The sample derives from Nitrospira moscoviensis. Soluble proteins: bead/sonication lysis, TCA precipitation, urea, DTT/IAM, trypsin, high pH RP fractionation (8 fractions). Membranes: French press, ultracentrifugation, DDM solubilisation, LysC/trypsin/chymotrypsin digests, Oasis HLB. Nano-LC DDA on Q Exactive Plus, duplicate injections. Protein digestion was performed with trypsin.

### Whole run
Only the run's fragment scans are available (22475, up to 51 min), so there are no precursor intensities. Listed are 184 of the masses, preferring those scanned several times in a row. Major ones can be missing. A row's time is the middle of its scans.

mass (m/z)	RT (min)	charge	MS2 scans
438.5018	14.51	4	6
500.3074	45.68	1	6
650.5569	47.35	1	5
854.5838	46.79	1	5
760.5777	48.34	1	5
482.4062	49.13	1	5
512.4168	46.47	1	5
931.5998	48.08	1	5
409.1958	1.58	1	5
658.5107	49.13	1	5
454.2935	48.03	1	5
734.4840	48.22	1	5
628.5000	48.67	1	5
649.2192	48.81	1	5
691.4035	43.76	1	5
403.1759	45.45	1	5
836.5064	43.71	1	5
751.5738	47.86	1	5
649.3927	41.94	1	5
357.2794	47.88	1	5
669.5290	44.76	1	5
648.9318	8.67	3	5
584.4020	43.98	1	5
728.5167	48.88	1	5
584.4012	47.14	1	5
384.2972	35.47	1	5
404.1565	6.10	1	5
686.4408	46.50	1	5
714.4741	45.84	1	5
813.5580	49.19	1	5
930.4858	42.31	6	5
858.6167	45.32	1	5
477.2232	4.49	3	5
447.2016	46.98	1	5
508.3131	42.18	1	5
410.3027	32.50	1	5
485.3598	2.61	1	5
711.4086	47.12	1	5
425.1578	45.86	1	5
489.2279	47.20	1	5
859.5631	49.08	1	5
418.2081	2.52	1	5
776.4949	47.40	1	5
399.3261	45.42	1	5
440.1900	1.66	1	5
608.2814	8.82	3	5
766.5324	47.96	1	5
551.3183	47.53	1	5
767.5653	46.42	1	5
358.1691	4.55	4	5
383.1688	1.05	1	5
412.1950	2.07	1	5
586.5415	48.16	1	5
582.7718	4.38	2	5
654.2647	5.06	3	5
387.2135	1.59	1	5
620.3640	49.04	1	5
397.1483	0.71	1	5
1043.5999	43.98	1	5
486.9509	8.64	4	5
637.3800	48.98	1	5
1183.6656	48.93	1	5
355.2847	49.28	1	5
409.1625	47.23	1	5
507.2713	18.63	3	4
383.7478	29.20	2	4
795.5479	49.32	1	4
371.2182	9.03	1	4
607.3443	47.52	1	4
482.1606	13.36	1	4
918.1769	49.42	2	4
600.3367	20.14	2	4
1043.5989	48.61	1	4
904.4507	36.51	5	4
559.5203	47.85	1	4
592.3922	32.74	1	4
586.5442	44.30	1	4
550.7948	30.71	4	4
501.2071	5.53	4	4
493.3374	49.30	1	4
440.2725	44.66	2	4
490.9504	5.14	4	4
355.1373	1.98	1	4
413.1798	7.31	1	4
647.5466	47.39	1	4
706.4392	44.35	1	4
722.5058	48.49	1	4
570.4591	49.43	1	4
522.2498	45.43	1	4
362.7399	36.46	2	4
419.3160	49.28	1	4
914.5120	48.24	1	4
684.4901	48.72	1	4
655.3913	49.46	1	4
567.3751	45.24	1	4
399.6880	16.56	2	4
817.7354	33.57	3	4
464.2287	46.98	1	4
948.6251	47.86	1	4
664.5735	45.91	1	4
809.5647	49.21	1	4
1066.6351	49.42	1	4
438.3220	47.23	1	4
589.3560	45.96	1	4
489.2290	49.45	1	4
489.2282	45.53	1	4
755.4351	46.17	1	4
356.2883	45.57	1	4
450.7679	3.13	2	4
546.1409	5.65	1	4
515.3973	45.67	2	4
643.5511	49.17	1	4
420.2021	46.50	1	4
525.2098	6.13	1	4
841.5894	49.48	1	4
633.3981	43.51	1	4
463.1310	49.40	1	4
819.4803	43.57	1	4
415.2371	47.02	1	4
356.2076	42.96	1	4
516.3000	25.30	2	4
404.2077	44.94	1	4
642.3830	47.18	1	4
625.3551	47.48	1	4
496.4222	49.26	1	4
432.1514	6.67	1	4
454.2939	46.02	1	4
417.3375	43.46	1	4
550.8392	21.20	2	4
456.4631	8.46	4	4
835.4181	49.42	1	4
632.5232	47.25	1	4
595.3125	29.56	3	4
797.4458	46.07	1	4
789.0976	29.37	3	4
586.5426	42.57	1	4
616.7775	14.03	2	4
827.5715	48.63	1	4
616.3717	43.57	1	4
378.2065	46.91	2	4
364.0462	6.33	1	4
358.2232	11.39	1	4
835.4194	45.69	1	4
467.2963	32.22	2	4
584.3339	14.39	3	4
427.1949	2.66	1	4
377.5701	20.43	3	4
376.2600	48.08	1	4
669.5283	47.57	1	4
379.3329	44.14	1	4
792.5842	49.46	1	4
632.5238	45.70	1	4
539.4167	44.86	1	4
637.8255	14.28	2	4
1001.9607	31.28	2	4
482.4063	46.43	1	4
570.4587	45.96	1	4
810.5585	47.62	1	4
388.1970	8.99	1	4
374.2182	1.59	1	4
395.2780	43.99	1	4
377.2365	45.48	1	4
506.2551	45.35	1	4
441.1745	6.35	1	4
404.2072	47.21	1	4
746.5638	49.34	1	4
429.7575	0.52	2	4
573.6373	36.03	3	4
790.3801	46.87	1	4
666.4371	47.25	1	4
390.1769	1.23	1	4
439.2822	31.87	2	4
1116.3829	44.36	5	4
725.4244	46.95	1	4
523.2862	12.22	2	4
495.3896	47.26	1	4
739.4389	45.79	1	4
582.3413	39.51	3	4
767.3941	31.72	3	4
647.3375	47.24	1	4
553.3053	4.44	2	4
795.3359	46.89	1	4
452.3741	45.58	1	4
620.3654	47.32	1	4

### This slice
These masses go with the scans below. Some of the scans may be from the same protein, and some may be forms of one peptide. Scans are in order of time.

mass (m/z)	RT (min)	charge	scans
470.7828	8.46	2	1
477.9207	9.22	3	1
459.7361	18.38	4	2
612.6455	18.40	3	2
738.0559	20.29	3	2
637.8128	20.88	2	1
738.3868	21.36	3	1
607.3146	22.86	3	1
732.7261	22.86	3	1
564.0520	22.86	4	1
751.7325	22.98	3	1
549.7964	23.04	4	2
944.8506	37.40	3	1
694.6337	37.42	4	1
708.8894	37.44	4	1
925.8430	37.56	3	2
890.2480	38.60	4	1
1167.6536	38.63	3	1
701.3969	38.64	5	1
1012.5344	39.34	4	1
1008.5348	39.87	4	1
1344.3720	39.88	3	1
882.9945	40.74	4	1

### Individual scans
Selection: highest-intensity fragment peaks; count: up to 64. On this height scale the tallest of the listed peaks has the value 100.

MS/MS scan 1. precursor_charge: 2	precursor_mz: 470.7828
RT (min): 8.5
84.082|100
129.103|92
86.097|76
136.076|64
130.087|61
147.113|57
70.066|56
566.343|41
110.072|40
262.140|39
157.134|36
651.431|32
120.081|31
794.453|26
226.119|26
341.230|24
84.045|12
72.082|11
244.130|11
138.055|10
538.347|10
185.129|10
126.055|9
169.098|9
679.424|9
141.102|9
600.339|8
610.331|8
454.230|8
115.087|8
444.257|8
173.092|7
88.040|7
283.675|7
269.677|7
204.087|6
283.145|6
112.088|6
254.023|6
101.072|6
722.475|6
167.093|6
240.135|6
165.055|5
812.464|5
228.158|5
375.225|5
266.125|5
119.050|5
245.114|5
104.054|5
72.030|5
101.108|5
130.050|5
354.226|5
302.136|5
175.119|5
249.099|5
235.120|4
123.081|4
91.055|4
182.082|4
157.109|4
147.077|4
Assignments:
147.113	y(1) +K
262.140	y(2) +D
375.225	y(3) +I
600.339	y(5) +PQ
185.129	b(2) +AL
341.230	b(3) +R
566.343	b(5) +PQ
283.675	b(5)²⁺
679.424	b(6) +I
794.453	b(7) +D
129.103	y(1)-H2O
130.087	y(1)-NH3
244.130	y(2)-H2O
245.114	y(2)-NH3
157.134	a(2)
538.347	a(5)
651.431	a(6)
226.119	PQ internal
454.230	PQID internal
70.066	P immonium
84.045	Q-NH3 immonium
84.082	K-NH3 immonium
86.097	L/I immonium
88.040	D immonium
101.072	Q immonium
101.108	K immonium
112.088	R-NH3 immonium
Top candidate: ALRPQIDK 99%
From: Putative Outer membrane protein, OmpA/MotB family (NITMOv2_0198, A0A0K2G6R5)

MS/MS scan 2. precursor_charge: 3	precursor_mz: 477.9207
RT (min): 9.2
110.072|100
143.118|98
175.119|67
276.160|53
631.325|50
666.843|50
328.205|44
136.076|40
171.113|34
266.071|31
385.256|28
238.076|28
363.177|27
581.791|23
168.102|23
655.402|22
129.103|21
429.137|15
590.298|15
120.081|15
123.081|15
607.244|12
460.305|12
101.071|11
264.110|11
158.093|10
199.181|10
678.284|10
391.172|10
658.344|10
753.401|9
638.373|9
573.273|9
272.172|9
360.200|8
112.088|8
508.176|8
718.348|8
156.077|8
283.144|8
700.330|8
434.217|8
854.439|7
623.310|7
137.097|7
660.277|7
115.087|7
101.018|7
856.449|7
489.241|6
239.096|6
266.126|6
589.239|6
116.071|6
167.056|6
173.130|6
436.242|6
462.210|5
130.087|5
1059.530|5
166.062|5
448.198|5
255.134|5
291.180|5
Assignments:
175.119	y(1) +R
385.256	y(3) +PI
655.402	y(5) +NR
328.205	y(5)²⁺
436.242	y(7)²⁺ +TD
581.791	y(10)²⁺ +D(-18.01)GH
631.325	y(11)²⁺ +V
666.843	y(12)²⁺ +A
171.113	b(2) +VA
158.093	y(1)-NH3
638.373	y(5)-NH3
753.401	y(6)-NH3
573.273	y(10)-NH3²⁺
143.118	a(2)
391.172	VD(-18.01)GH internal
110.072	H immonium
112.088	R-NH3 immonium
Top candidate: VAVD(-18.01)GHTDNRPIR 85% / anything else 15%
From: Putative Outer membrane protein, OmpA/MotB family (NITMOv2_0198, A0A0K2G6R5)

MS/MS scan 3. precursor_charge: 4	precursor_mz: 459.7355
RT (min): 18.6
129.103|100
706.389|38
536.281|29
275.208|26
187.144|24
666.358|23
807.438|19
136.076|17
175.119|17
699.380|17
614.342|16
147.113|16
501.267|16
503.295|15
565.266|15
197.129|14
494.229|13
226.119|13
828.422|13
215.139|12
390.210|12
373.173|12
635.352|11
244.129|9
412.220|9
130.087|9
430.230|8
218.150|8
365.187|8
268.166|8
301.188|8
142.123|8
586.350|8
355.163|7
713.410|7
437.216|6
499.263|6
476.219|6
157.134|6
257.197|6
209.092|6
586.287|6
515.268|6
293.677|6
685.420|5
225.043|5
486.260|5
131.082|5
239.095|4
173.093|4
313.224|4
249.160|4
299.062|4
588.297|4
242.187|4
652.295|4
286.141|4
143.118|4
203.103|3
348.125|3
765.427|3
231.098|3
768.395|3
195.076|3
Assignments:
147.113	y(1) +K
218.150	y(2) +A
365.187	y(3) +M(+15.99)
494.229	y(4) +E
565.266	y(5) +A
652.295	y(6) +S
244.129	b(2) +DK
373.173	b(3) +E
486.260	b(4) +L
536.281	b(10)²⁺
129.103	y(1)-H2O
130.087	y(1)-NH3
301.188	y(3)-CH4SO
430.230	y(4)-CH4SO
476.219	y(4)-H2O
501.267	y(5)-CH4SO
588.297	y(6)-CH4SO
226.119	b(2)-H2O
355.163	b(3)-H2O
286.141	GDL internal
348.125	AEM(+15.99) internal
Top candidate: DKELSGLRGDLSAEM(+15.99)AK 99%
From: Putative Outer membrane protein, OmpA/MotB family (NITMOv2_0198, A0A0K2G6R5)

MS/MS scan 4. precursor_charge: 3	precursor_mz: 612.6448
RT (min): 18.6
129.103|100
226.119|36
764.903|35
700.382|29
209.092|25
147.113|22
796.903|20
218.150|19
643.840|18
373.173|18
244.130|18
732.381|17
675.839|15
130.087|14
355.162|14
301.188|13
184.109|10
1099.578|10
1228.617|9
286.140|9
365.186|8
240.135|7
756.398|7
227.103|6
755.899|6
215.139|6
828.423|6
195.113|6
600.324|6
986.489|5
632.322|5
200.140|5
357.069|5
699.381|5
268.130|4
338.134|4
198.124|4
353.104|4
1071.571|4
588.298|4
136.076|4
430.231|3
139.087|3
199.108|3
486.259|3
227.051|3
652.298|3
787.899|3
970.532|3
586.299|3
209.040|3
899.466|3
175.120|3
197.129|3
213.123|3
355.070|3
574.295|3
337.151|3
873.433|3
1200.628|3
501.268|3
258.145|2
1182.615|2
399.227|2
Same neutral mass as scan 3, at another charge and at about the same time. Shared peaks include that scan's b(2), b(3), b(4), y(1), y(2), y(3) and y(6).
Assignments:
147.113	y(1) +K
218.150	y(2) +A
365.186	y(3) +M(+15.99)
652.298	y(6) +SAE
632.322	y(12)²⁺
675.839	y(13)²⁺ +S
732.381	y(14)²⁺ +L
796.903	y(15)²⁺ +E
244.130	b(2) +DK
373.173	b(3) +E
486.259	b(4) +L
129.103	y(1)-H2O
130.087	y(1)-NH3
200.140	y(2)-H2O
301.188	y(3)-CH4SO
430.231	y(4)-CH4SO
501.268	y(5)-CH4SO
588.298	y(6)-CH4SO
873.433	y(9)-CH4SO
600.324	y(12)-CH4SO²⁺
643.840	y(13)-CH4SO²⁺
700.382	y(14)-CH4SO²⁺
764.903	y(15)-CH4SO²⁺
787.899	y(15)-H2O²⁺
226.119	b(2)-H2O
227.103	b(2)-NH3
355.162	b(3)-H2O
240.135	LSG-H2O internal
258.145	LSG internal
286.140	GDL internal
Top candidate: DKELSGLRGDLSAEM(+15.99)AK 99%
From: Putative Outer membrane protein, OmpA/MotB family (NITMOv2_0198, A0A0K2G6R5)

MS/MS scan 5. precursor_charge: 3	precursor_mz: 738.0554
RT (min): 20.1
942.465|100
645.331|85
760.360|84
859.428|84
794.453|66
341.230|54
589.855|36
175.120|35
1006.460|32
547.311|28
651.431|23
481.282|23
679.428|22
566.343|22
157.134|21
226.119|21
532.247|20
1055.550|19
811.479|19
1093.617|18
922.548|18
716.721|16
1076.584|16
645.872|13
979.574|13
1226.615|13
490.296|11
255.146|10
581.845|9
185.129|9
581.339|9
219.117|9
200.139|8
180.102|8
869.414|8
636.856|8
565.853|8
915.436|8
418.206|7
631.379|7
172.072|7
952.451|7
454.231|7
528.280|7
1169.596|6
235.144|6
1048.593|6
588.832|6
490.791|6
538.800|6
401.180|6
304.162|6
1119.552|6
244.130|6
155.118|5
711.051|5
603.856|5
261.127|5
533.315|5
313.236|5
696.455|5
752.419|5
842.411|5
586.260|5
Compared with scan 1, this peptide measures about 1271.59 Da heavier. The peaks in common include scan 1's b(2), b(3), b(5), b(6) and b(7).
Assignments:
175.120	y(1) +R
304.162	y(2) +E
418.206	y(3) +N
532.247	y(4) +N
645.331	y(5) +L
760.360	y(6) +D
859.428	y(7) +V
1006.460	y(8) +M(+15.99)
1119.552	y(9) +I
185.129	b(2) +AL
341.230	b(3) +R
566.343	b(5) +PQ
679.428	b(6) +I
794.453	b(7) +D
922.548	b(8) +K
979.574	b(9) +G
1093.617	b(10) +N
547.311	b(10)²⁺
603.856	b(11)²⁺ +I
401.180	y(3)-NH3
842.411	y(7)-NH3
942.465	y(8)-CH4SO
1055.550	y(9)-CH4SO
1169.596	y(10)-CH4SO
1226.615	y(11)-CH4SO
481.282	b(9)-H2O²⁺
1076.584	b(10)-NH3
538.800	b(10)-NH3²⁺
157.134	a(2)
313.236	a(3)
651.431	a(6)
716.721	prec-CH4SO³⁺
172.072	GN internal
226.119	PQ internal
244.130	DK internal
261.127	IM(+15.99) internal
454.231	PQID internal
Top candidate: ALRPQIDKGNIM(+15.99)VDLNNER 99%
From: Putative Outer membrane protein, OmpA/MotB family (NITMOv2_0198, A0A0K2G6R5)

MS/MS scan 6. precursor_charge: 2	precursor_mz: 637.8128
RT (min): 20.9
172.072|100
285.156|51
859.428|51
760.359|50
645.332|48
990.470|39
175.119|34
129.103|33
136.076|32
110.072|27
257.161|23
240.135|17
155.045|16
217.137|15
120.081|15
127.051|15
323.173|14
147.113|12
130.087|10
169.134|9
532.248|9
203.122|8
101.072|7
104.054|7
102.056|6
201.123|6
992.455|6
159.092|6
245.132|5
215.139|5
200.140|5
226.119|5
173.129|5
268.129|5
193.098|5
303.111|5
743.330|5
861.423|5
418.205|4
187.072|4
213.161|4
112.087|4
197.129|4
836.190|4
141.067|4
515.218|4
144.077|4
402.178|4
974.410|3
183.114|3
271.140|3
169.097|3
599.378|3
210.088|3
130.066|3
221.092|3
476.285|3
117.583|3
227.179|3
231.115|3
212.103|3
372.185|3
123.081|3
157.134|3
Compared with scan 5, the neutral mass is about 937.53 Da lighter. Recurring here: that scan's y(1), y(3), y(4), y(5), y(6) and y(7).
Assignments:
175.119	y(1) +R
418.205	y(3) +NE
532.248	y(4) +N
645.332	y(5) +L
323.173	y(5)²⁺
760.359	y(6) +D
859.428	y(7) +V
990.470	y(8) +M
172.072	b(2) +GN
285.156	b(3) +I
515.218	y(4)-NH3
743.330	y(6)-NH3
155.045	b(2)-NH3
268.129	b(3)-NH3
144.077	a(2)
257.161	a(3)
203.122	MV-CO internal
217.137	IM-CO internal
231.115	MV internal
245.132	IM internal
102.056	E immonium
104.054	M immonium
112.087	R-NH3 immonium
Top candidate: GNIMVDLNNER 99%
From: Putative Outer membrane protein, OmpA/MotB family (NITMOv2_0198, A0A0K2G6R5)

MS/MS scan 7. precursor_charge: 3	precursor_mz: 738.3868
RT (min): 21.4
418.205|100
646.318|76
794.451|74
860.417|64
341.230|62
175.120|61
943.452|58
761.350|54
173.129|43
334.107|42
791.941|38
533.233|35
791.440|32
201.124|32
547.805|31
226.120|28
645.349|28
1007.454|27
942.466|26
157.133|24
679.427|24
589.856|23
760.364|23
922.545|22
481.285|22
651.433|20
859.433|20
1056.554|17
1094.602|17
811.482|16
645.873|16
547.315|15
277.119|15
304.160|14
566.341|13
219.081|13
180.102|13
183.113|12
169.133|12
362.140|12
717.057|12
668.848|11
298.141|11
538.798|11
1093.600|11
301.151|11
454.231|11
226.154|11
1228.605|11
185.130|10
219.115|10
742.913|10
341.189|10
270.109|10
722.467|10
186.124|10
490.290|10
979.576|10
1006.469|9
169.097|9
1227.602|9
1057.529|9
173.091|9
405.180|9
Relative to scan 5, this peptide measures about 0.99 Da heavier. The peaks in common include that scan's b(7), b(8), b(9), b(10), b(10)²⁺, y(1), y(2) and y(3). Shifted by that mass: that scan's y(4) to 533.233, y(5) to 646.318, y(6) to 761.350, y(7) to 860.417, y(8) to 1007.454.
Assignments:
175.120	y(1) +R
304.160	y(2) +E
418.205	y(3) +N
533.233	y(4) +N(+0.98)
646.318	y(5) +L
761.350	y(6) +D
860.417	y(7) +V
1007.454	y(8) +M(+15.99)
185.130	b(2) +AL
341.230	b(3) +R
566.341	b(5) +PQ
679.427	b(6) +I
794.451	b(7) +D
922.545	b(8) +K
979.576	b(9) +G
490.290	b(9)²⁺
1093.600	b(10) +N
547.315	b(10)²⁺
943.452	y(8)-CH4SO
1227.602	y(11)-CH4SO
481.285	b(9)-H2O²⁺
538.798	b(10)-NH3²⁺
668.848	b(12)-NH3²⁺
157.133	a(2)
651.433	a(6)
717.057	prec-CH4SO³⁺
186.124	KG internal
226.120	PQ internal
301.151	DKG internal
362.140	M(+15.99)VD internal
454.231	PQID internal
1228.605	y(11)-CH4SO isotope
Top candidate: ALRPQIDKGNIM(+15.99)VDLN(+0.98)NER 90% / ALRPQIDKGNIM(+15.99)VDLNN(+0.98)ER 5%
Too few site-determining ions to place the modification firmly.
From: Putative Outer membrane protein, OmpA/MotB family (NITMOv2_0198, A0A0K2G6R5)

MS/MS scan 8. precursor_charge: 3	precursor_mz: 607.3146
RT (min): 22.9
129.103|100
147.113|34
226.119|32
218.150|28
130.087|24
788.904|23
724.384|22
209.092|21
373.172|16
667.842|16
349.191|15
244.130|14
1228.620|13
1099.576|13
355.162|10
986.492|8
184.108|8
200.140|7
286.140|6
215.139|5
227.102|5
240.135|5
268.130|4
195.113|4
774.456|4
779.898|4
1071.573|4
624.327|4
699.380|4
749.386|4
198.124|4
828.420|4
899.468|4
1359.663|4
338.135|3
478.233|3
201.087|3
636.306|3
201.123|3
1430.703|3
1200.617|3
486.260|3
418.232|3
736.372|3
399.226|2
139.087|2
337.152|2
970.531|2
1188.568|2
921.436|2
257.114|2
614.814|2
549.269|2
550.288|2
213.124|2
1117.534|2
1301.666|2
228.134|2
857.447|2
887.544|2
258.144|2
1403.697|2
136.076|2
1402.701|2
Against scan 4, the neutral mass is about 15.99 Da lighter. Recurring here: scan 4's b(2), b(3), b(4), y(1) and y(2). Shifted by that mass, divided by the ion's charge: that scan's y(3) to 349.191, y(6) to 636.306, y(12)²⁺ to 624.327, y(13)²⁺ to 667.842, y(14)²⁺ to 724.384.
Assignments:
147.113	y(1) +K
218.150	y(2) +A
349.191	y(3) +M
478.233	y(4) +E
549.269	y(5) +A
636.306	y(6) +S
749.386	y(7) +L
921.436	y(9) +GD
624.327	y(12)²⁺ +GLR
667.842	y(13)²⁺ +S
724.384	y(14)²⁺ +L
788.904	y(15)²⁺ +E
244.130	b(2) +DK
373.172	b(3) +E
486.260	b(4) +L
736.372	b(14)²⁺
129.103	y(1)-H2O
130.087	y(1)-NH3
200.140	y(2)-H2O
201.123	y(2)-NH3
779.898	y(15)-H2O²⁺
226.119	b(2)-H2O
227.102	b(2)-NH3
355.162	b(3)-H2O
201.087	AE internal
240.135	KE-H2O internal
258.144	KE internal
286.140	GDL internal
Top candidate: DKELSGLRGDLSAEMAK 99%
From: Putative Outer membrane protein, OmpA/MotB family (NITMOv2_0198, A0A0K2G6R5)

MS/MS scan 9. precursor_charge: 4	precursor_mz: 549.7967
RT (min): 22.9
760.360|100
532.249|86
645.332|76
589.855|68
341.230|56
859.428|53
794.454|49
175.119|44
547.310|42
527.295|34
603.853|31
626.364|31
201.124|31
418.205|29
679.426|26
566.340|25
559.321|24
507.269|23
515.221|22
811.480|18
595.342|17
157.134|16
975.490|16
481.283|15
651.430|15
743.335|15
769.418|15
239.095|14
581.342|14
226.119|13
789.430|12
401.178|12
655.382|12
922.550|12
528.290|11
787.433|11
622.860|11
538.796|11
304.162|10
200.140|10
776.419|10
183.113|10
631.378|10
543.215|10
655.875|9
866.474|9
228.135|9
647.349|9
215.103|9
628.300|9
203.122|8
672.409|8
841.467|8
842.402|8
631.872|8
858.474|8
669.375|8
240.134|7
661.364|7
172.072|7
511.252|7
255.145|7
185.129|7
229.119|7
Against scan 5, this peptide measures about 15.99 Da lighter. Shared peaks include scan 5's b(11)²⁺, y(1), y(2), y(3), y(4), y(5), y(6) and y(7).
Assignments:
175.119	y(1) +R
304.162	y(2) +E
418.205	y(3) +N
532.249	y(4) +N
645.332	y(5) +L
760.360	y(6) +D
859.428	y(7) +V
185.129	b(2) +AL
341.230	b(3) +R
566.340	b(5) +PQ
679.426	b(6) +I
794.454	b(7) +D
922.550	b(8) +K
547.310	b(10)²⁺ +GN
603.853	b(11)²⁺ +I
669.375	b(12)²⁺ +M
776.419	b(14)²⁺ +VD
401.178	y(3)-NH3
515.221	y(4)-NH3
628.300	y(5)-NH3
743.335	y(6)-NH3
842.402	y(7)-NH3
481.283	b(9)-H2O²⁺
538.796	b(10)-NH3²⁺
595.342	b(11)-NH3²⁺
157.134	a(2)
651.430	a(6)
172.072	GN internal
200.140	NI-CO internal
201.124	ID-CO internal
215.103	VD internal
226.119	PQ internal
228.135	NI internal
229.119	ID internal
Top candidate: ALRPQIDKGNIMVDLNNER 99%
From: Putative Outer membrane protein, OmpA/MotB family (NITMOv2_0198, A0A0K2G6R5)

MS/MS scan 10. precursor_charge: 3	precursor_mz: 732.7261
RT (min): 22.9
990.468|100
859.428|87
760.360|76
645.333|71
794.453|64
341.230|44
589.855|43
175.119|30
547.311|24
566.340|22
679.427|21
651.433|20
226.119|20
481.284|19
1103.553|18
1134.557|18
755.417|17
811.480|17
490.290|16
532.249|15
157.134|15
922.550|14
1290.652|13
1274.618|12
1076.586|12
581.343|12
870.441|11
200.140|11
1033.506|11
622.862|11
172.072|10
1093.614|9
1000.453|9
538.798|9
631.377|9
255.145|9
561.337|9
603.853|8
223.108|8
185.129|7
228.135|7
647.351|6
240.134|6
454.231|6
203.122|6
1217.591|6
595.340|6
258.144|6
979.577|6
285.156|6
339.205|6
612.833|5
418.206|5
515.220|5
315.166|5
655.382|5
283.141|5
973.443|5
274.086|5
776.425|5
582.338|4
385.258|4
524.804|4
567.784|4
Same neutral mass as scan 9, at another charge and at about the same time. Recurring here: that scan's b(11)²⁺, b(14)²⁺, y(1), y(3), y(4), y(5), y(6) and y(7).
Assignments:
175.119	y(1) +R
418.206	y(3) +NE
532.249	y(4) +N
645.333	y(5) +L
760.360	y(6) +D
859.428	y(7) +V
990.468	y(8) +M
1103.553	y(9) +I
1217.591	y(10) +N
1274.618	y(11) +G
185.129	b(2) +AL
341.230	b(3) +R
566.340	b(5) +PQ
679.427	b(6) +I
794.453	b(7) +D
922.550	b(8) +K
979.577	b(9) +G
490.290	b(9)²⁺
1093.614	b(10) +N
547.311	b(10)²⁺
603.853	b(11)²⁺ +I
776.425	b(14)²⁺ +MVD
515.220	y(4)-NH3
973.443	y(8)-NH3
481.284	b(9)-H2O²⁺
1076.586	b(10)-NH3
538.798	b(10)-NH3²⁺
595.340	b(11)-NH3²⁺
157.134	a(2)
651.433	a(6)
172.072	GN internal
200.140	NI-CO internal
226.119	PQ internal
228.135	NI internal
285.156	GNI internal
339.205	PQI internal
454.231	PQID internal
Top candidate: ALRPQIDKGNIMVDLNNER 99%
From: Putative Outer membrane protein, OmpA/MotB family (NITMOv2_0198, A0A0K2G6R5)

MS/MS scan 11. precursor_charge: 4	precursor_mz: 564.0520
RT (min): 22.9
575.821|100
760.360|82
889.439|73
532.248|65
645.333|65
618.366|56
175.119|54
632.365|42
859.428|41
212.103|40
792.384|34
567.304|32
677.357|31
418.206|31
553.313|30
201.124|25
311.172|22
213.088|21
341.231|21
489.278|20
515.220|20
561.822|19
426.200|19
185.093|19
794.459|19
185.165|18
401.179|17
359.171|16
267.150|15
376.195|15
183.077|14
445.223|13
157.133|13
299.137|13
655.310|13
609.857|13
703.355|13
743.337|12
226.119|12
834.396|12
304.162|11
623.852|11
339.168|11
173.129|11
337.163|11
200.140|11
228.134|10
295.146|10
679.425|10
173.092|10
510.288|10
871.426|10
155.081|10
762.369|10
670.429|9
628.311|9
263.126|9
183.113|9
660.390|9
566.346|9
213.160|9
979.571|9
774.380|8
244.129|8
Against scan 9, the neutral mass is about 57.02 Da heavier. The peaks in common include that scan's b(7), y(1), y(2), y(3), y(4), y(5), y(6) and y(7). Shifted by that mass, divided by the ion's charge: that scan's b(8) to 979.571, b(10)²⁺ to 575.821, b(11)²⁺ to 632.365.
Assignments:
175.119	y(1) +R
304.162	y(2) +E
418.206	y(3) +N
532.248	y(4) +N
645.333	y(5) +L
760.360	y(6) +D
859.428	y(7) +V
341.231	b(3) +ALR
566.346	b(5) +PQ
679.425	b(6) +I
794.459	b(7) +D
979.571	b(8) +K(+57.02)
575.821	b(10)²⁺ +GN
632.365	b(11)²⁺ +I
401.179	y(3)-NH3
515.220	y(4)-NH3
628.311	y(5)-NH3
743.337	y(6)-NH3
510.288	b(9)-NH3²⁺
567.304	b(10)-NH3²⁺
623.852	b(11)-NH3²⁺
157.133	a(2)
200.140	NI-CO internal
226.119	PQ internal
228.134	NI internal
Top candidate: ALRPQIDK(+57.02)GNIMVDLNNER 70% / anything else 30%
From: Putative Outer membrane protein, OmpA/MotB family (NITMOv2_0198, A0A0K2G6R5), if the peptide is right

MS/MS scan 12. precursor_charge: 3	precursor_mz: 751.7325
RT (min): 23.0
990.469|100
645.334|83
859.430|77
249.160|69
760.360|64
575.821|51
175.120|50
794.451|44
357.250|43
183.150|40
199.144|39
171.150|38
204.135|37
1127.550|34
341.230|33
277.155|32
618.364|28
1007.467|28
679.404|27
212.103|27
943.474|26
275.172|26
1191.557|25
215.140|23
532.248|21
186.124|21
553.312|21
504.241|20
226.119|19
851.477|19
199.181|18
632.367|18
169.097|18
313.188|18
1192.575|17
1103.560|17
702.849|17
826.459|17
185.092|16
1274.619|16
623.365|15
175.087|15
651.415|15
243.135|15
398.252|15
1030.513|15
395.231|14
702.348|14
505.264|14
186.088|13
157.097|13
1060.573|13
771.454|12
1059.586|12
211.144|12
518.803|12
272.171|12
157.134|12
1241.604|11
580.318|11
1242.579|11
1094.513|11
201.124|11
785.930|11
Compared with scan 9, this peptide measures about 57.02 Da heavier. Recurring here: scan 9's y(1), y(4), y(5), y(6) and y(7). Shifted by that mass, divided by the ion's charge: that scan's b(3) to 398.252, b(5) to 623.365, b(7) to 851.477, b(10)²⁺ to 575.821, b(11)²⁺ to 632.367.
Assignments:
175.120	y(1) +R
532.248	y(4) +NNE
645.334	y(5) +L
760.360	y(6) +D
859.430	y(7) +V
990.469	y(8) +M
1103.560	y(9) +I
1274.619	y(11) +GN
398.252	b(3) +(+57.02)-ALR
623.365	b(5) +PQ
851.477	b(7) +ID
518.803	b(9)²⁺ +KG
575.821	b(10)²⁺ +N
632.367	b(11)²⁺ +I
Top candidate: (+57.02)-ALRPQIDKGNIMVDLNNER 55% / ALRPQIDK(+57.02)GNIMVDLNNER 5% / anything else 40%
Too few site-determining ions to place the modification firmly.
From: Putative Outer membrane protein, OmpA/MotB family (NITMOv2_0198, A0A0K2G6R5), if the peptide is right

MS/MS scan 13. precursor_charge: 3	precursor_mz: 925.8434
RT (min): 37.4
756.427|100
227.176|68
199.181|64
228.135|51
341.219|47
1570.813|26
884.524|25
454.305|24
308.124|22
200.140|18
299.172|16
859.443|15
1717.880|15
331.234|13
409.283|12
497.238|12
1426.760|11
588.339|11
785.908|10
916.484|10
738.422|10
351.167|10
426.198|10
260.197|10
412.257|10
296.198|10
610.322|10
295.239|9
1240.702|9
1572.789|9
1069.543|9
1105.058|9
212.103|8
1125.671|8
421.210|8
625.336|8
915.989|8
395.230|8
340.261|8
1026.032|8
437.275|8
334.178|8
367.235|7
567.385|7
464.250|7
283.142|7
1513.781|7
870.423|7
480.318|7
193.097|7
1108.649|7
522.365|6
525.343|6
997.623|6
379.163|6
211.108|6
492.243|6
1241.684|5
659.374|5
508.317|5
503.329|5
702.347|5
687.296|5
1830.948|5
Assignments:
260.197	y(2) +LK
331.234	y(3) +A
588.339	y(6) +GAE
659.374	y(7) +A
756.427	y(8) +P
884.524	y(9) +K
1125.671	y(11) +QL
1240.702	y(12) +D
1426.760	y(14) +GE
1513.781	y(15) +S
1570.813	y(16) +G
785.908	y(16)²⁺
1717.880	y(17) +F
859.443	y(17)²⁺
1830.948	y(18) +L
915.989	y(18)²⁺
1026.032	y(20)²⁺ +GY
1069.543	y(21)²⁺ +S
1105.058	y(22)²⁺ +A
227.176	b(2) +LL
340.261	b(3) +I
454.305	b(4) +N
567.385	b(5) +L
738.422	y(8)-H2O
1108.649	y(11)-NH3
437.275	b(4)-NH3
199.181	a(2)
200.140	IN-CO internal
228.135	IN internal
299.172	NLA internal
308.124	SGY internal
334.178	GYL internal
341.219	LIN internal
379.163	ASGY internal
412.257	INLA internal
421.210	SGYL internal
426.198	PAGAE internal
497.238	PAGAEA internal
916.484	y(18)²⁺ isotope
Top candidate: LLINLASGYLFGSGEDQLKPAGAEALK 99%
From: Putative Outer membrane protein, OmpA/MotB family (NITMOv2_0198, A0A0K2G6R5)

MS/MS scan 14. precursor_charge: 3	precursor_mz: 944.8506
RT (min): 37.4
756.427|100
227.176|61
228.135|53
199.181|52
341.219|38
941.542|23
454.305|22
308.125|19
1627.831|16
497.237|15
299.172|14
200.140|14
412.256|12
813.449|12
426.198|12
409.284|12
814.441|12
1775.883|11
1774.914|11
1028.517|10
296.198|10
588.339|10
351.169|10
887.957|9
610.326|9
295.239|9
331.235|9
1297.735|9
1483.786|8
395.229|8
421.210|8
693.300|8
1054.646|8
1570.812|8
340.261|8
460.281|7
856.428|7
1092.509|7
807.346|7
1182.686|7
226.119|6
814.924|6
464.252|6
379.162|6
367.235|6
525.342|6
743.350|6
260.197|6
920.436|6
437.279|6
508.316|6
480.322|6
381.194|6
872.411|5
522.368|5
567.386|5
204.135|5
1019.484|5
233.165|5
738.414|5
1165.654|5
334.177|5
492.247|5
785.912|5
Relative to scan 13, this peptide measures about 57.02 Da heavier. The peaks in common include that scan's b(2), b(3), b(4), b(5), y(2), y(3), y(6) and y(8). Shifted by that mass: scan 13's y(9) to 941.542, y(11) to 1182.686, y(12) to 1297.735, y(14) to 1483.786, y(15) to 1570.812.
Assignments:
260.197	y(2) +LK
331.235	y(3) +A
460.281	y(4) +E
588.339	y(6) +GA
756.427	y(8) +PA
941.542	y(9) +K(+57.02)
1054.646	y(10) +L
1182.686	y(11) +Q
1297.735	y(12) +D
1483.786	y(14) +GE
1570.812	y(15) +S
785.912	y(15)²⁺
1627.831	y(16) +G
1774.914	y(17) +F
887.957	y(17)²⁺
227.176	b(2) +LL
340.261	b(3) +I
454.305	b(4) +N
567.386	b(5) +L
738.414	y(8)-H2O
1165.654	y(11)-NH3
437.279	b(4)-NH3
199.181	a(2)
200.140	IN-CO internal
226.119	PAG internal
228.135	IN internal
299.172	NLA internal
308.125	SGY internal
334.177	GYL internal
341.219	LIN internal
379.162	ASGY internal
412.256	INLA internal
421.210	SGYL internal
426.198	PAGAE internal
497.237	PAGAEA internal
Top candidate: LLINLASGYLFGSGEDQLK(+57.02)PAGAEALK 75% / anything else 25%
From: Putative Outer membrane protein, OmpA/MotB family (NITMOv2_0198, A0A0K2G6R5), if the peptide is right

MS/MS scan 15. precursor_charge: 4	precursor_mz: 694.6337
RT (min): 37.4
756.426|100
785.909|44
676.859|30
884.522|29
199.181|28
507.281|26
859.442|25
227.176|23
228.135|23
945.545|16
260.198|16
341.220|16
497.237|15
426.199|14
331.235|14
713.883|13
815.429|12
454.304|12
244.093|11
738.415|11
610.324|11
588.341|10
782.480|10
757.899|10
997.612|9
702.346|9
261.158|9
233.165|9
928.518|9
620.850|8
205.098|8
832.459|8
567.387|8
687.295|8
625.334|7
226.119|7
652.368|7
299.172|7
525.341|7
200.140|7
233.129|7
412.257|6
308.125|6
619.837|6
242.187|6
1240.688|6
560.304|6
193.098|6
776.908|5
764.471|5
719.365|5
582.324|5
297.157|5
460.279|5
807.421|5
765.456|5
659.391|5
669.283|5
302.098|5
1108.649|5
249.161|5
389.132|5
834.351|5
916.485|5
Same neutral mass as scan 13, at another charge and at about the same time. Shared peaks include scan 13's y(2), y(3), y(6), y(8), y(9), y(12), y(16)²⁺ and y(17)²⁺.
Assignments:
260.198	y(2) +LK
331.235	y(3) +A
460.279	y(4) +E
588.341	y(6) +GA
756.426	y(8) +PA
884.522	y(9) +K
997.612	y(10) +L
1240.688	y(12) +DQ
620.850	y(12)²⁺
713.883	y(14)²⁺ +GE
785.909	y(16)²⁺ +GS
859.442	y(17)²⁺ +F
227.176	b(2) +LL
454.304	b(4) +IN
567.387	b(5) +L
782.480	b(8) +ASG
945.545	b(9) +Y
242.187	y(2)-H2O
738.415	y(8)-H2O
1108.649	y(11)-NH3
676.859	y(13)-NH3²⁺
776.908	y(16)-H2O²⁺
764.471	b(8)-H2O
765.456	b(8)-NH3
928.518	b(9)-NH3
199.181	a(2)
200.140	IN-CO internal
205.098	FG internal
226.119	PAG internal
228.135	IN internal
244.093	DQ internal
297.157	PAGA internal
299.172	NLA internal
302.098	GED internal
308.125	SGY internal
341.220	LIN internal
389.132	SGED internal
412.257	INLA internal
426.199	PAGAE internal
497.237	PAGAEA internal
Top candidate: LLINLASGYLFGSGEDQLKPAGAEALK 99%
From: Putative Outer membrane protein, OmpA/MotB family (NITMOv2_0198, A0A0K2G6R5)

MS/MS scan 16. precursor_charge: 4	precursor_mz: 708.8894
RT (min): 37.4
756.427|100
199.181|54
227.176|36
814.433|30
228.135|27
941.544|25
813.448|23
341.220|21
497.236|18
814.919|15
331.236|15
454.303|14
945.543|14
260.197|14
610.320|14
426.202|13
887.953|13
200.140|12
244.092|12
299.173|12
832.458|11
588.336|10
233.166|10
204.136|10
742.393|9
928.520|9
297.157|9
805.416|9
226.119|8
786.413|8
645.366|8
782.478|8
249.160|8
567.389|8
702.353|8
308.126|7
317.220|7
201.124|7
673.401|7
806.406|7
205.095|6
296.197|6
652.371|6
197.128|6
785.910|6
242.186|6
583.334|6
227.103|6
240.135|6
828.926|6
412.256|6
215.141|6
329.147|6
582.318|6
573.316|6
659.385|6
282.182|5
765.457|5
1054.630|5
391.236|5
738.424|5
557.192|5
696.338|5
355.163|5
Compared with scan 13, the neutral mass is about 57.02 Da heavier. The peaks in common include that scan's b(2), b(4), b(5), y(2), y(3), y(6) and y(8). Moved by the same mass, divided by the ion's charge: that scan's y(9) to 941.544, y(17)²⁺ to 887.953.
Assignments:
260.197	y(2) +LK
331.236	y(3) +A
588.336	y(6) +GAE
756.427	y(8) +PA
941.544	y(9) +K(+57.02)
1054.630	y(10) +L
742.393	y(14)²⁺
785.910	y(15)²⁺ +S
887.953	y(17)²⁺ +FG
227.176	b(2) +LL
454.303	b(4) +IN
567.389	b(5) +L
782.478	b(8) +ASG
945.543	b(9) +Y
242.186	y(2)-H2O
738.424	y(8)-H2O
583.334	y(11)-NH3²⁺
805.416	y(16)-H2O²⁺
765.457	b(8)-NH3
928.520	b(9)-NH3
199.181	a(2)
200.140	IN-CO internal
226.119	PAG internal
228.135	IN internal
244.092	DQ internal
297.157	PAGA internal
299.173	NLA internal
308.126	SGY internal
329.147	AGAE internal
341.220	LIN internal
412.256	INLA internal
426.202	PAGAE internal
497.236	PAGAEA internal
786.413	y(15)²⁺ isotope
Top candidate: LLINLASGYLFGSGEDQLK(+57.02)PAGAEALK 70% / anything else 30%
From: Putative Outer membrane protein, OmpA/MotB family (NITMOv2_0198, A0A0K2G6R5), if the peptide is right

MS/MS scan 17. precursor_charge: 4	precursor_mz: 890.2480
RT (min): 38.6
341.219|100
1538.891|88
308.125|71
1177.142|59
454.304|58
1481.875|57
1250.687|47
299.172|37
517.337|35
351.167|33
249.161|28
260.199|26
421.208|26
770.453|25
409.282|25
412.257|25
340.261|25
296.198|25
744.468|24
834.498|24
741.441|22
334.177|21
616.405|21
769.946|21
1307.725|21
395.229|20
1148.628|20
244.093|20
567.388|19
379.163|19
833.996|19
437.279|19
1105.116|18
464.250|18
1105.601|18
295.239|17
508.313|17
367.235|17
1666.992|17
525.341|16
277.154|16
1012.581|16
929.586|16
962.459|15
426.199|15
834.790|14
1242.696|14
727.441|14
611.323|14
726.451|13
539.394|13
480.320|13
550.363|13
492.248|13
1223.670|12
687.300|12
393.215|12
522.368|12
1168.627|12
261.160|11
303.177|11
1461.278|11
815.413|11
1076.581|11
Assignments:
260.199	y(2) +LK
517.337	y(5) +GSI
616.405	y(6) +V
744.468	y(7) +Q
929.586	y(8) +K(+57.02)
1538.891	y(15)
769.946	y(15)²⁺
1666.992	y(16) +K
833.996	y(16)²⁺
1105.116	y(21)²⁺
1148.628	y(22)²⁺ +S
1177.142	y(23)²⁺ +G
1250.687	y(24)²⁺ +F
340.261	b(3) +LLI
454.304	b(4) +N
567.388	b(5) +L
726.451	y(7)-H2O
727.441	y(7)-NH3
1168.627	y(23)-NH3²⁺
437.279	b(4)-NH3
550.363	b(5)-NH3
539.394	a(5)
299.172	NLA internal
308.125	SGY internal
334.177	GYL internal
341.219	LIN internal
379.163	ASGY internal
412.257	INLA internal
421.208	SGYL internal
426.199	PAGAE internal
770.453	y(15)²⁺ isotope
834.498	y(16)²⁺ isotope
Top candidate: LLINLASGYLFGSGEDQLKPAGAEALK(+57.02)QVGSILK 35% / anything else 65%
From: Putative Outer membrane protein, OmpA/MotB family (NITMOv2_0198, A0A0K2G6R5), if the peptide is right

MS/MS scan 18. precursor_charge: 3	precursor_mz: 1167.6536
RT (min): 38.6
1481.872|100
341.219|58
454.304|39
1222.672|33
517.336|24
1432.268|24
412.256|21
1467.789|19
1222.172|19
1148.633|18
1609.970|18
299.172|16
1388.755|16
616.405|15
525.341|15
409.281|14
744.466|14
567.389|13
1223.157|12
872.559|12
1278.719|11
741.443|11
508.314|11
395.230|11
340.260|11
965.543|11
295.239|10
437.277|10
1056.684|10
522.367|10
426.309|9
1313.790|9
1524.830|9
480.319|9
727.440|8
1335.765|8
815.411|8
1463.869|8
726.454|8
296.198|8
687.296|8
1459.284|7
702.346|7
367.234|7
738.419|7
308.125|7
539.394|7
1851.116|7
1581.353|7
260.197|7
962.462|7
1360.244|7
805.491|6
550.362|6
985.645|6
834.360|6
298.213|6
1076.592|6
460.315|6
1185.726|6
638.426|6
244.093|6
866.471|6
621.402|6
Against scan 13, the neutral mass is about 725.43 Da heavier. Recurring here: scan 13's b(3), b(4), b(5) and y(2). Moved by the same mass: that scan's y(3) to 1056.684 (y(10) here), y(6) to 1313.790 (y(13) here), y(8) to 1481.872 (y(15) here), y(9) to 1609.970 (y(16) here), y(11) to 1851.116 (y(18) here).
Assignments:
260.197	y(2) +LK
460.315	y(4) +SI
517.336	y(5) +G
616.405	y(6) +V
744.466	y(7) +Q
872.559	y(8) +K
985.645	y(9) +L
1056.684	y(10) +A
1185.726	y(11) +E
1313.790	y(13) +GA
1481.872	y(15) +PA
741.443	y(15)²⁺
1609.970	y(16) +K
805.491	y(16)²⁺
1851.116	y(18) +QL
1148.633	y(23)²⁺
1222.172	y(24)²⁺ +F
1278.719	y(25)²⁺ +L
1360.244	y(26)²⁺ +Y
1388.755	y(27)²⁺ +G
1432.268	y(28)²⁺ +S
1467.789	y(29)²⁺ +A
1581.353	y(31)²⁺ +NL
340.260	b(3) +LLI
454.304	b(4) +N
567.389	b(5) +L
638.426	b(6) +A
726.454	y(7)-H2O
727.440	y(7)-NH3
1463.869	y(15)-H2O
1459.284	y(29)-NH3²⁺
437.277	b(4)-NH3
550.362	b(5)-NH3
621.402	b(6)-NH3
426.309	a(4)
539.394	a(5)
244.093	DQ internal
299.172	NLA internal
308.125	SGY internal
341.219	LIN internal
412.256	INLA internal
1222.672	y(24)²⁺ isotope
Top candidate: LLINLASGYLFGSGEDQLKPAGAEALKQVGSILK 99%
From: Putative Outer membrane protein, OmpA/MotB family (NITMOv2_0198, A0A0K2G6R5)

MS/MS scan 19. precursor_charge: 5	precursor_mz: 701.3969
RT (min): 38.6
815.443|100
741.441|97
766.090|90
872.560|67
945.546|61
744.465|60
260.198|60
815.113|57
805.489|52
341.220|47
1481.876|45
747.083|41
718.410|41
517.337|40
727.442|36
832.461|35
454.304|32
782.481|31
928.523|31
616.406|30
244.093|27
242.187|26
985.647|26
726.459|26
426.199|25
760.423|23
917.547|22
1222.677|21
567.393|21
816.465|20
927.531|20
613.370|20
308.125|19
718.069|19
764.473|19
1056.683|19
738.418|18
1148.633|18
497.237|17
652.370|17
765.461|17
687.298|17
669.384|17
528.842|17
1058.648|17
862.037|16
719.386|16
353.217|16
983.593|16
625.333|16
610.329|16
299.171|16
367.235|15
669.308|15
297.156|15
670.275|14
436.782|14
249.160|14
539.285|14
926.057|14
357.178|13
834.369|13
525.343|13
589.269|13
Assignments:
260.198	y(2) +LK
517.337	y(5) +GSI
616.406	y(6) +V
744.465	y(7) +Q
872.560	y(8) +K
436.782	y(8)²⁺
985.647	y(9) +L
1056.683	y(10) +A
528.842	y(10)²⁺
1481.876	y(15)
741.441	y(15)²⁺
805.489	y(16)²⁺ +K
862.037	y(17)²⁺ +L
926.057	y(18)²⁺ +Q
718.069	y(21)³⁺ +GED
747.083	y(22)³⁺ +S
1148.633	y(23)²⁺ +G
766.090	y(23)³⁺
815.113	y(24)³⁺ +F
454.304	b(4)
567.393	b(5) +L
782.481	b(8) +ASG
945.546	b(9) +Y
242.187	y(2)-H2O
726.459	y(7)-H2O
727.442	y(7)-NH3
917.547	y(18)-NH3²⁺
764.473	b(8)-H2O
765.461	b(8)-NH3
927.531	b(9)-H2O
928.523	b(9)-NH3
244.093	DQ internal
297.156	PAGA internal
299.171	NLA internal
308.125	SGY internal
341.220	LIN internal
357.178	DQL internal
426.199	PAGAE internal
497.237	PAGAEA internal
718.410	y(21)³⁺ isotope
815.443	y(24)³⁺ isotope
Top candidate: LLINLASGYLFGSGEDQLKPAGAEALKQVGSILK isolated at M+2 98%
From: Putative Outer membrane protein, OmpA/MotB family (NITMOv2_0198, A0A0K2G6R5)

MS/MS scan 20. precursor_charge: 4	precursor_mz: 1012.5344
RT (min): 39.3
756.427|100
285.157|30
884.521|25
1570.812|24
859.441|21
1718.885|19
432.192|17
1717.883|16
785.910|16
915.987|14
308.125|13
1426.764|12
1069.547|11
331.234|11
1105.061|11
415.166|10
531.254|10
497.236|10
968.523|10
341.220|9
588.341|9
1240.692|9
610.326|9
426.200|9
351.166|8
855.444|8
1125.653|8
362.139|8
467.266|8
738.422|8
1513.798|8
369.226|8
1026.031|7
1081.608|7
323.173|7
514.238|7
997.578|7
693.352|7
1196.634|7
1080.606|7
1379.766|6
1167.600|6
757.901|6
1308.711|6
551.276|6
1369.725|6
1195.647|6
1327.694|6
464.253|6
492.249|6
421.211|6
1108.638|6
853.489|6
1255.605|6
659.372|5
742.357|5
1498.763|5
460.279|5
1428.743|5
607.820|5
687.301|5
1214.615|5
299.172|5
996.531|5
Relative to scan 13, this peptide measures about 1271.60 Da heavier. Recurring here: that scan's y(16), y(16)²⁺, y(17), y(17)²⁺, y(18)²⁺, y(20)²⁺, y(21)²⁺ and y(22)²⁺. Shifted by that mass: scan 13's b(2) to 1498.763 (b(13) here).
Assignments:
331.234	y(3) +ALK
460.279	y(4) +E
588.341	y(6) +GA
659.372	y(7) +A
756.427	y(8) +P
884.521	y(9) +K
1125.653	y(11) +QL
1240.692	y(12) +D
1369.725	y(13) +E
1426.764	y(14) +G
1513.798	y(15) +S
1570.812	y(16) +G
785.910	y(16)²⁺
1717.883	y(17) +F
859.441	y(17)²⁺
915.987	y(18)²⁺ +L
1026.031	y(20)²⁺ +GY
1069.547	y(21)²⁺ +S
1105.061	y(22)²⁺ +A
285.157	b(3) +GNI
432.192	b(4) +M(+15.99)
531.254	b(5) +V
693.352	b(12)²⁺
1498.763	b(13) +L
738.422	y(8)-H2O
1108.638	y(11)-NH3
415.166	b(4)-NH3
467.266	b(5)-CH4SO
514.238	b(5)-NH3
996.531	prec-CH4SO⁴⁺
299.172	NLA internal
308.125	SGY internal
341.220	LIN internal
362.139	M(+15.99)VD internal
421.211	SGYL internal
426.200	PAGAE internal
497.236	PAGAEA internal
1718.885	y(17) isotope
Top candidate: GNIM(+15.99)VDLNNERLLINLASGYLFGSGEDQLKPAGAEALK 99%
From: Putative Outer membrane protein, OmpA/MotB family (NITMOv2_0198, A0A0K2G6R5)

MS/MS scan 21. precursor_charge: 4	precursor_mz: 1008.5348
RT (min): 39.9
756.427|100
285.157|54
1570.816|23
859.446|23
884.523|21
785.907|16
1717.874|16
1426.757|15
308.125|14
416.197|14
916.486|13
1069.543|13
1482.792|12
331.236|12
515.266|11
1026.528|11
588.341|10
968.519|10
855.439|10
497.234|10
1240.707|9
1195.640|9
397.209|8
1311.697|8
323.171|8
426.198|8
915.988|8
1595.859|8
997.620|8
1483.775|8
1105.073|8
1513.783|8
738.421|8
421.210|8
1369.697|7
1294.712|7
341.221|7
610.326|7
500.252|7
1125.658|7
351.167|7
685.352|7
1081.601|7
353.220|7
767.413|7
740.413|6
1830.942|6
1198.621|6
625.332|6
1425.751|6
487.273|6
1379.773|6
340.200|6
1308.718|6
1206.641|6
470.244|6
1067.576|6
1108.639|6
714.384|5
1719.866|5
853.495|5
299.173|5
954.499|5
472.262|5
Relative to scan 20, the neutral mass is about 16.00 Da lighter. Shared peaks include scan 20's y(15), y(16), y(16)²⁺, y(17), y(17)²⁺, y(18)²⁺, y(21)²⁺ and y(22)²⁺. Moved by the same mass, divided by the ion's charge: scan 20's b(4) to 416.197, b(5) to 515.266, b(12)²⁺ to 685.352, b(13) to 1482.792.
Assignments:
331.236	y(3) +ALK
588.341	y(6) +GAE
756.427	y(8) +PA
884.523	y(9) +K
997.620	y(10) +L
1125.658	y(11) +Q
1240.707	y(12) +D
1426.757	y(14) +GE
1513.783	y(15) +S
1570.816	y(16) +G
785.907	y(16)²⁺
1717.874	y(17) +F
859.446	y(17)²⁺
1830.942	y(18) +L
915.988	y(18)²⁺
1069.543	y(21)²⁺ +SGY
1105.073	y(22)²⁺ +A
285.157	b(3) +GNI
416.197	b(4) +M
515.266	b(5) +V
1369.697	b(12)
685.352	b(12)²⁺
1482.792	b(13) +L
1595.859	b(14) +I
738.421	y(8)-H2O
1108.639	y(11)-NH3
487.273	a(5)
299.173	NLA internal
308.125	SGY internal
341.221	LIN internal
421.210	SGYL internal
426.198	PAGAE internal
497.234	PAGAEA internal
916.486	y(18)²⁺ isotope
Top candidate: GNIMVDLNNERLLINLASGYLFGSGEDQLKPAGAEALK 99%
From: Putative Outer membrane protein, OmpA/MotB family (NITMOv2_0198, A0A0K2G6R5)

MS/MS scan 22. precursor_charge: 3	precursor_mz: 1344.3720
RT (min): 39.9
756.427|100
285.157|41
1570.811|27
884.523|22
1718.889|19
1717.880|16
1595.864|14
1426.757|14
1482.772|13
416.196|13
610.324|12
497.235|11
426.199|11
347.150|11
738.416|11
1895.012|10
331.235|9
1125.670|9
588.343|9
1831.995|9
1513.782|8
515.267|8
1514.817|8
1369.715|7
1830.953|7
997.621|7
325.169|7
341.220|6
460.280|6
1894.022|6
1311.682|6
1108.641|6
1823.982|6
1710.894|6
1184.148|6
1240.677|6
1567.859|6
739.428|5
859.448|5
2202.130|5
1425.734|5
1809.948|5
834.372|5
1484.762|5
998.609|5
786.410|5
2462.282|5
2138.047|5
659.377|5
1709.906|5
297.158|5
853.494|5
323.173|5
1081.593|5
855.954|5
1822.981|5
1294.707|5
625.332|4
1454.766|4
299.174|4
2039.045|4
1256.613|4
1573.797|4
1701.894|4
The same neutral mass as scan 21, at another charge and at about the same time. Recurring here: scan 21's y(10), y(11), y(14), y(15), y(16), y(17), y(17)²⁺ and y(18).
Assignments:
331.235	y(3) +ALK
460.280	y(4) +E
588.343	y(6) +GA
659.377	y(7) +A
756.427	y(8) +P
884.523	y(9) +K
997.621	y(10) +L
1125.670	y(11) +Q
1240.677	y(12) +D
1426.757	y(14) +GE
1513.782	y(15) +S
1570.811	y(16) +G
1717.880	y(17) +F
859.448	y(17)²⁺
1830.953	y(18) +L
2138.047	y(21) +SGY
285.157	b(3) +GNI
416.196	b(4) +M
515.267	b(5) +V
1256.613	b(11)
1369.715	b(12) +L
1482.772	b(13) +L
1595.864	b(14) +I
1709.906	b(15) +N
1822.981	b(16) +L
1894.022	b(17) +A
738.416	y(8)-H2O
1108.641	y(11)-NH3
1567.859	a(14)
297.158	PAGA internal
299.174	NLA internal
341.220	LIN internal
426.199	PAGAE internal
497.235	PAGAEA internal
1718.889	y(17) isotope
1823.982	b(16) isotope
1895.012	b(17) isotope
Top candidate: GNIMVDLNNERLLINLASGYLFGSGEDQLKPAGAEALK 99%
From: Putative Outer membrane protein, OmpA/MotB family (NITMOv2_0198, A0A0K2G6R5)

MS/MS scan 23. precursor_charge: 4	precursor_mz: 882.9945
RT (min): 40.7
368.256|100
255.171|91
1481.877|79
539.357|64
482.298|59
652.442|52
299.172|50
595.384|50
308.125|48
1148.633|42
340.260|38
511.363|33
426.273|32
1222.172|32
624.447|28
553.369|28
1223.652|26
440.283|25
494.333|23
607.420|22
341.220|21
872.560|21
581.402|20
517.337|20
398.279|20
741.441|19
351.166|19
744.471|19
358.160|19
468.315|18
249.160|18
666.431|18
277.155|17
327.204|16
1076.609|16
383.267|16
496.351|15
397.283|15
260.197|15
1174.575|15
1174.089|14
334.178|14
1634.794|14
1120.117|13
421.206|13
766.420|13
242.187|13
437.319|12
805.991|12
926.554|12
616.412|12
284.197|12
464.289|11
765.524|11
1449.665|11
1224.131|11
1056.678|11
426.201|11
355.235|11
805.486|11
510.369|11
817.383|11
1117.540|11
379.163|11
Compared with scan 18, the neutral mass is about 28.01 Da heavier. Shared peaks include scan 18's y(7), y(8), y(10), y(15), y(15)²⁺, y(16)²⁺, y(23)²⁺ and y(24)²⁺. Shifted by that mass: scan 18's b(6) to 666.431.
Assignments:
260.197	y(2) +LK
517.337	y(5) +GSI
616.412	y(6) +V
744.471	y(7) +Q
872.560	y(8) +K
1056.678	y(10) +AL
1481.877	y(15)
741.441	y(15)²⁺
805.486	y(16)²⁺ +K
1076.609	y(21)²⁺
1120.117	y(22)²⁺ +S
1148.633	y(23)²⁺ +G
1222.172	y(24)²⁺ +F
255.171	b(2) +(+27.99)-LL
368.256	b(3) +I
482.298	b(4) +N
595.384	b(5) +L
666.431	b(6) +A
242.187	y(2)-H2O
464.289	b(4)-H2O
340.260	a(3)
249.160	YL-CO internal
277.155	YL internal
299.172	NLA internal
308.125	SGY internal
334.178	GYL internal
341.220	LIN internal
379.163	ASGY internal
426.201	PAGAE internal
805.991	y(16)²⁺ isotope
Top candidate: (+27.99)-LLINLASGYLFGSGEDQLKPAGAEALKQVGSILK 90%
From: Putative Outer membrane protein, OmpA/MotB family (NITMOv2_0198, A0A0K2G6R5)

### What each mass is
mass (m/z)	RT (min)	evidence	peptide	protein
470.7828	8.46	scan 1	ALRPQIDK	Putative Outer membrane protein, OmpA/MotB family (A0A0K2G6R5)
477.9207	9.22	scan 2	VAVD(-18.01)GHTDNRPIR	Putative Outer membrane protein, OmpA/MotB family (A0A0K2G6R5)
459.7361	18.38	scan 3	DKELSGLRGDLSAEM(+15.99)AK	Putative Outer membrane protein, OmpA/MotB family (A0A0K2G6R5)
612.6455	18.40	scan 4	DKELSGLRGDLSAEM(+15.99)AK	Putative Outer membrane protein, OmpA/MotB family (A0A0K2G6R5)
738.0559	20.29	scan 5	ALRPQIDKGNIM(+15.99)VDLNNER	Putative Outer membrane protein, OmpA/MotB family (A0A0K2G6R5)
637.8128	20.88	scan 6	GNIMVDLNNER	Putative Outer membrane protein, OmpA/MotB family (A0A0K2G6R5)
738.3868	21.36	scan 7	ALRPQIDKGNIM(+15.99)VDLN(+0.98)NER (site uncertain)	Putative Outer membrane protein, OmpA/MotB family (A0A0K2G6R5)
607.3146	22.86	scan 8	DKELSGLRGDLSAEMAK	Putative Outer membrane protein, OmpA/MotB family (A0A0K2G6R5)
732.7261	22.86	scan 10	ALRPQIDKGNIMVDLNNER	Putative Outer membrane protein, OmpA/MotB family (A0A0K2G6R5)
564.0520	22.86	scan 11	ALRPQIDK(+57.02)GNIMVDLNNER (uncertain)	Putative Outer membrane protein, OmpA/MotB family (A0A0K2G6R5), if the peptide is right
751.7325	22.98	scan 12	(+57.02)-ALRPQIDKGNIMVDLNNER (uncertain)	Putative Outer membrane protein, OmpA/MotB family (A0A0K2G6R5), if the peptide is right
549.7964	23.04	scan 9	ALRPQIDKGNIMVDLNNER	Putative Outer membrane protein, OmpA/MotB family (A0A0K2G6R5)
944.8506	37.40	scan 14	LLINLASGYLFGSGEDQLK(+57.02)PAGAEALK (uncertain)	Putative Outer membrane protein, OmpA/MotB family (A0A0K2G6R5), if the peptide is right
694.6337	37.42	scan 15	LLINLASGYLFGSGEDQLKPAGAEALK	Putative Outer membrane protein, OmpA/MotB family (A0A0K2G6R5)
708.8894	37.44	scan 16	LLINLASGYLFGSGEDQLK(+57.02)PAGAEALK (uncertain)	Putative Outer membrane protein, OmpA/MotB family (A0A0K2G6R5), if the peptide is right
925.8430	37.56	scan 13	LLINLASGYLFGSGEDQLKPAGAEALK	Putative Outer membrane protein, OmpA/MotB family (A0A0K2G6R5)
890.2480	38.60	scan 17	LLINLASGYLFGSGEDQLKPAGAEALK(+57.02)QVGSILK (only a guess)	Putative Outer membrane protein, OmpA/MotB family (A0A0K2G6R5), if the peptide is right
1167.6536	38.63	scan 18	LLINLASGYLFGSGEDQLKPAGAEALKQVGSILK	Putative Outer membrane protein, OmpA/MotB family (A0A0K2G6R5)
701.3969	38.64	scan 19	LLINLASGYLFGSGEDQLKPAGAEALKQVGSILK isolated at M+2	Putative Outer membrane protein, OmpA/MotB family (A0A0K2G6R5)
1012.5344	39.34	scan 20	GNIM(+15.99)VDLNNERLLINLASGYLFGSGEDQLKPAGAEALK	Putative Outer membrane protein, OmpA/MotB family (A0A0K2G6R5)
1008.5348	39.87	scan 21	GNIMVDLNNERLLINLASGYLFGSGEDQLKPAGAEALK	Putative Outer membrane protein, OmpA/MotB family (A0A0K2G6R5)
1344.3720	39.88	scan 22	GNIMVDLNNERLLINLASGYLFGSGEDQLKPAGAEALK	Putative Outer membrane protein, OmpA/MotB family (A0A0K2G6R5)
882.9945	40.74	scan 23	(+27.99)-LLINLASGYLFGSGEDQLKPAGAEALKQVGSILK	Putative Outer membrane protein, OmpA/MotB family (A0A0K2G6R5)

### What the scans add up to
- Scans 1, 2, 3, 4, 5, 6, 7, 8, 9, 10, 13, 15, 18, 19, 20, 21, 22 and 23: 8 peptides of Putative Outer membrane protein, OmpA/MotB family (NITMOv2_0198, A0A0K2G6R5). These scans cover residues 252-268, 279-331 and 338-350 of its 415 residues. Scans 11, 12, 14, 16 and 17 may belong here too.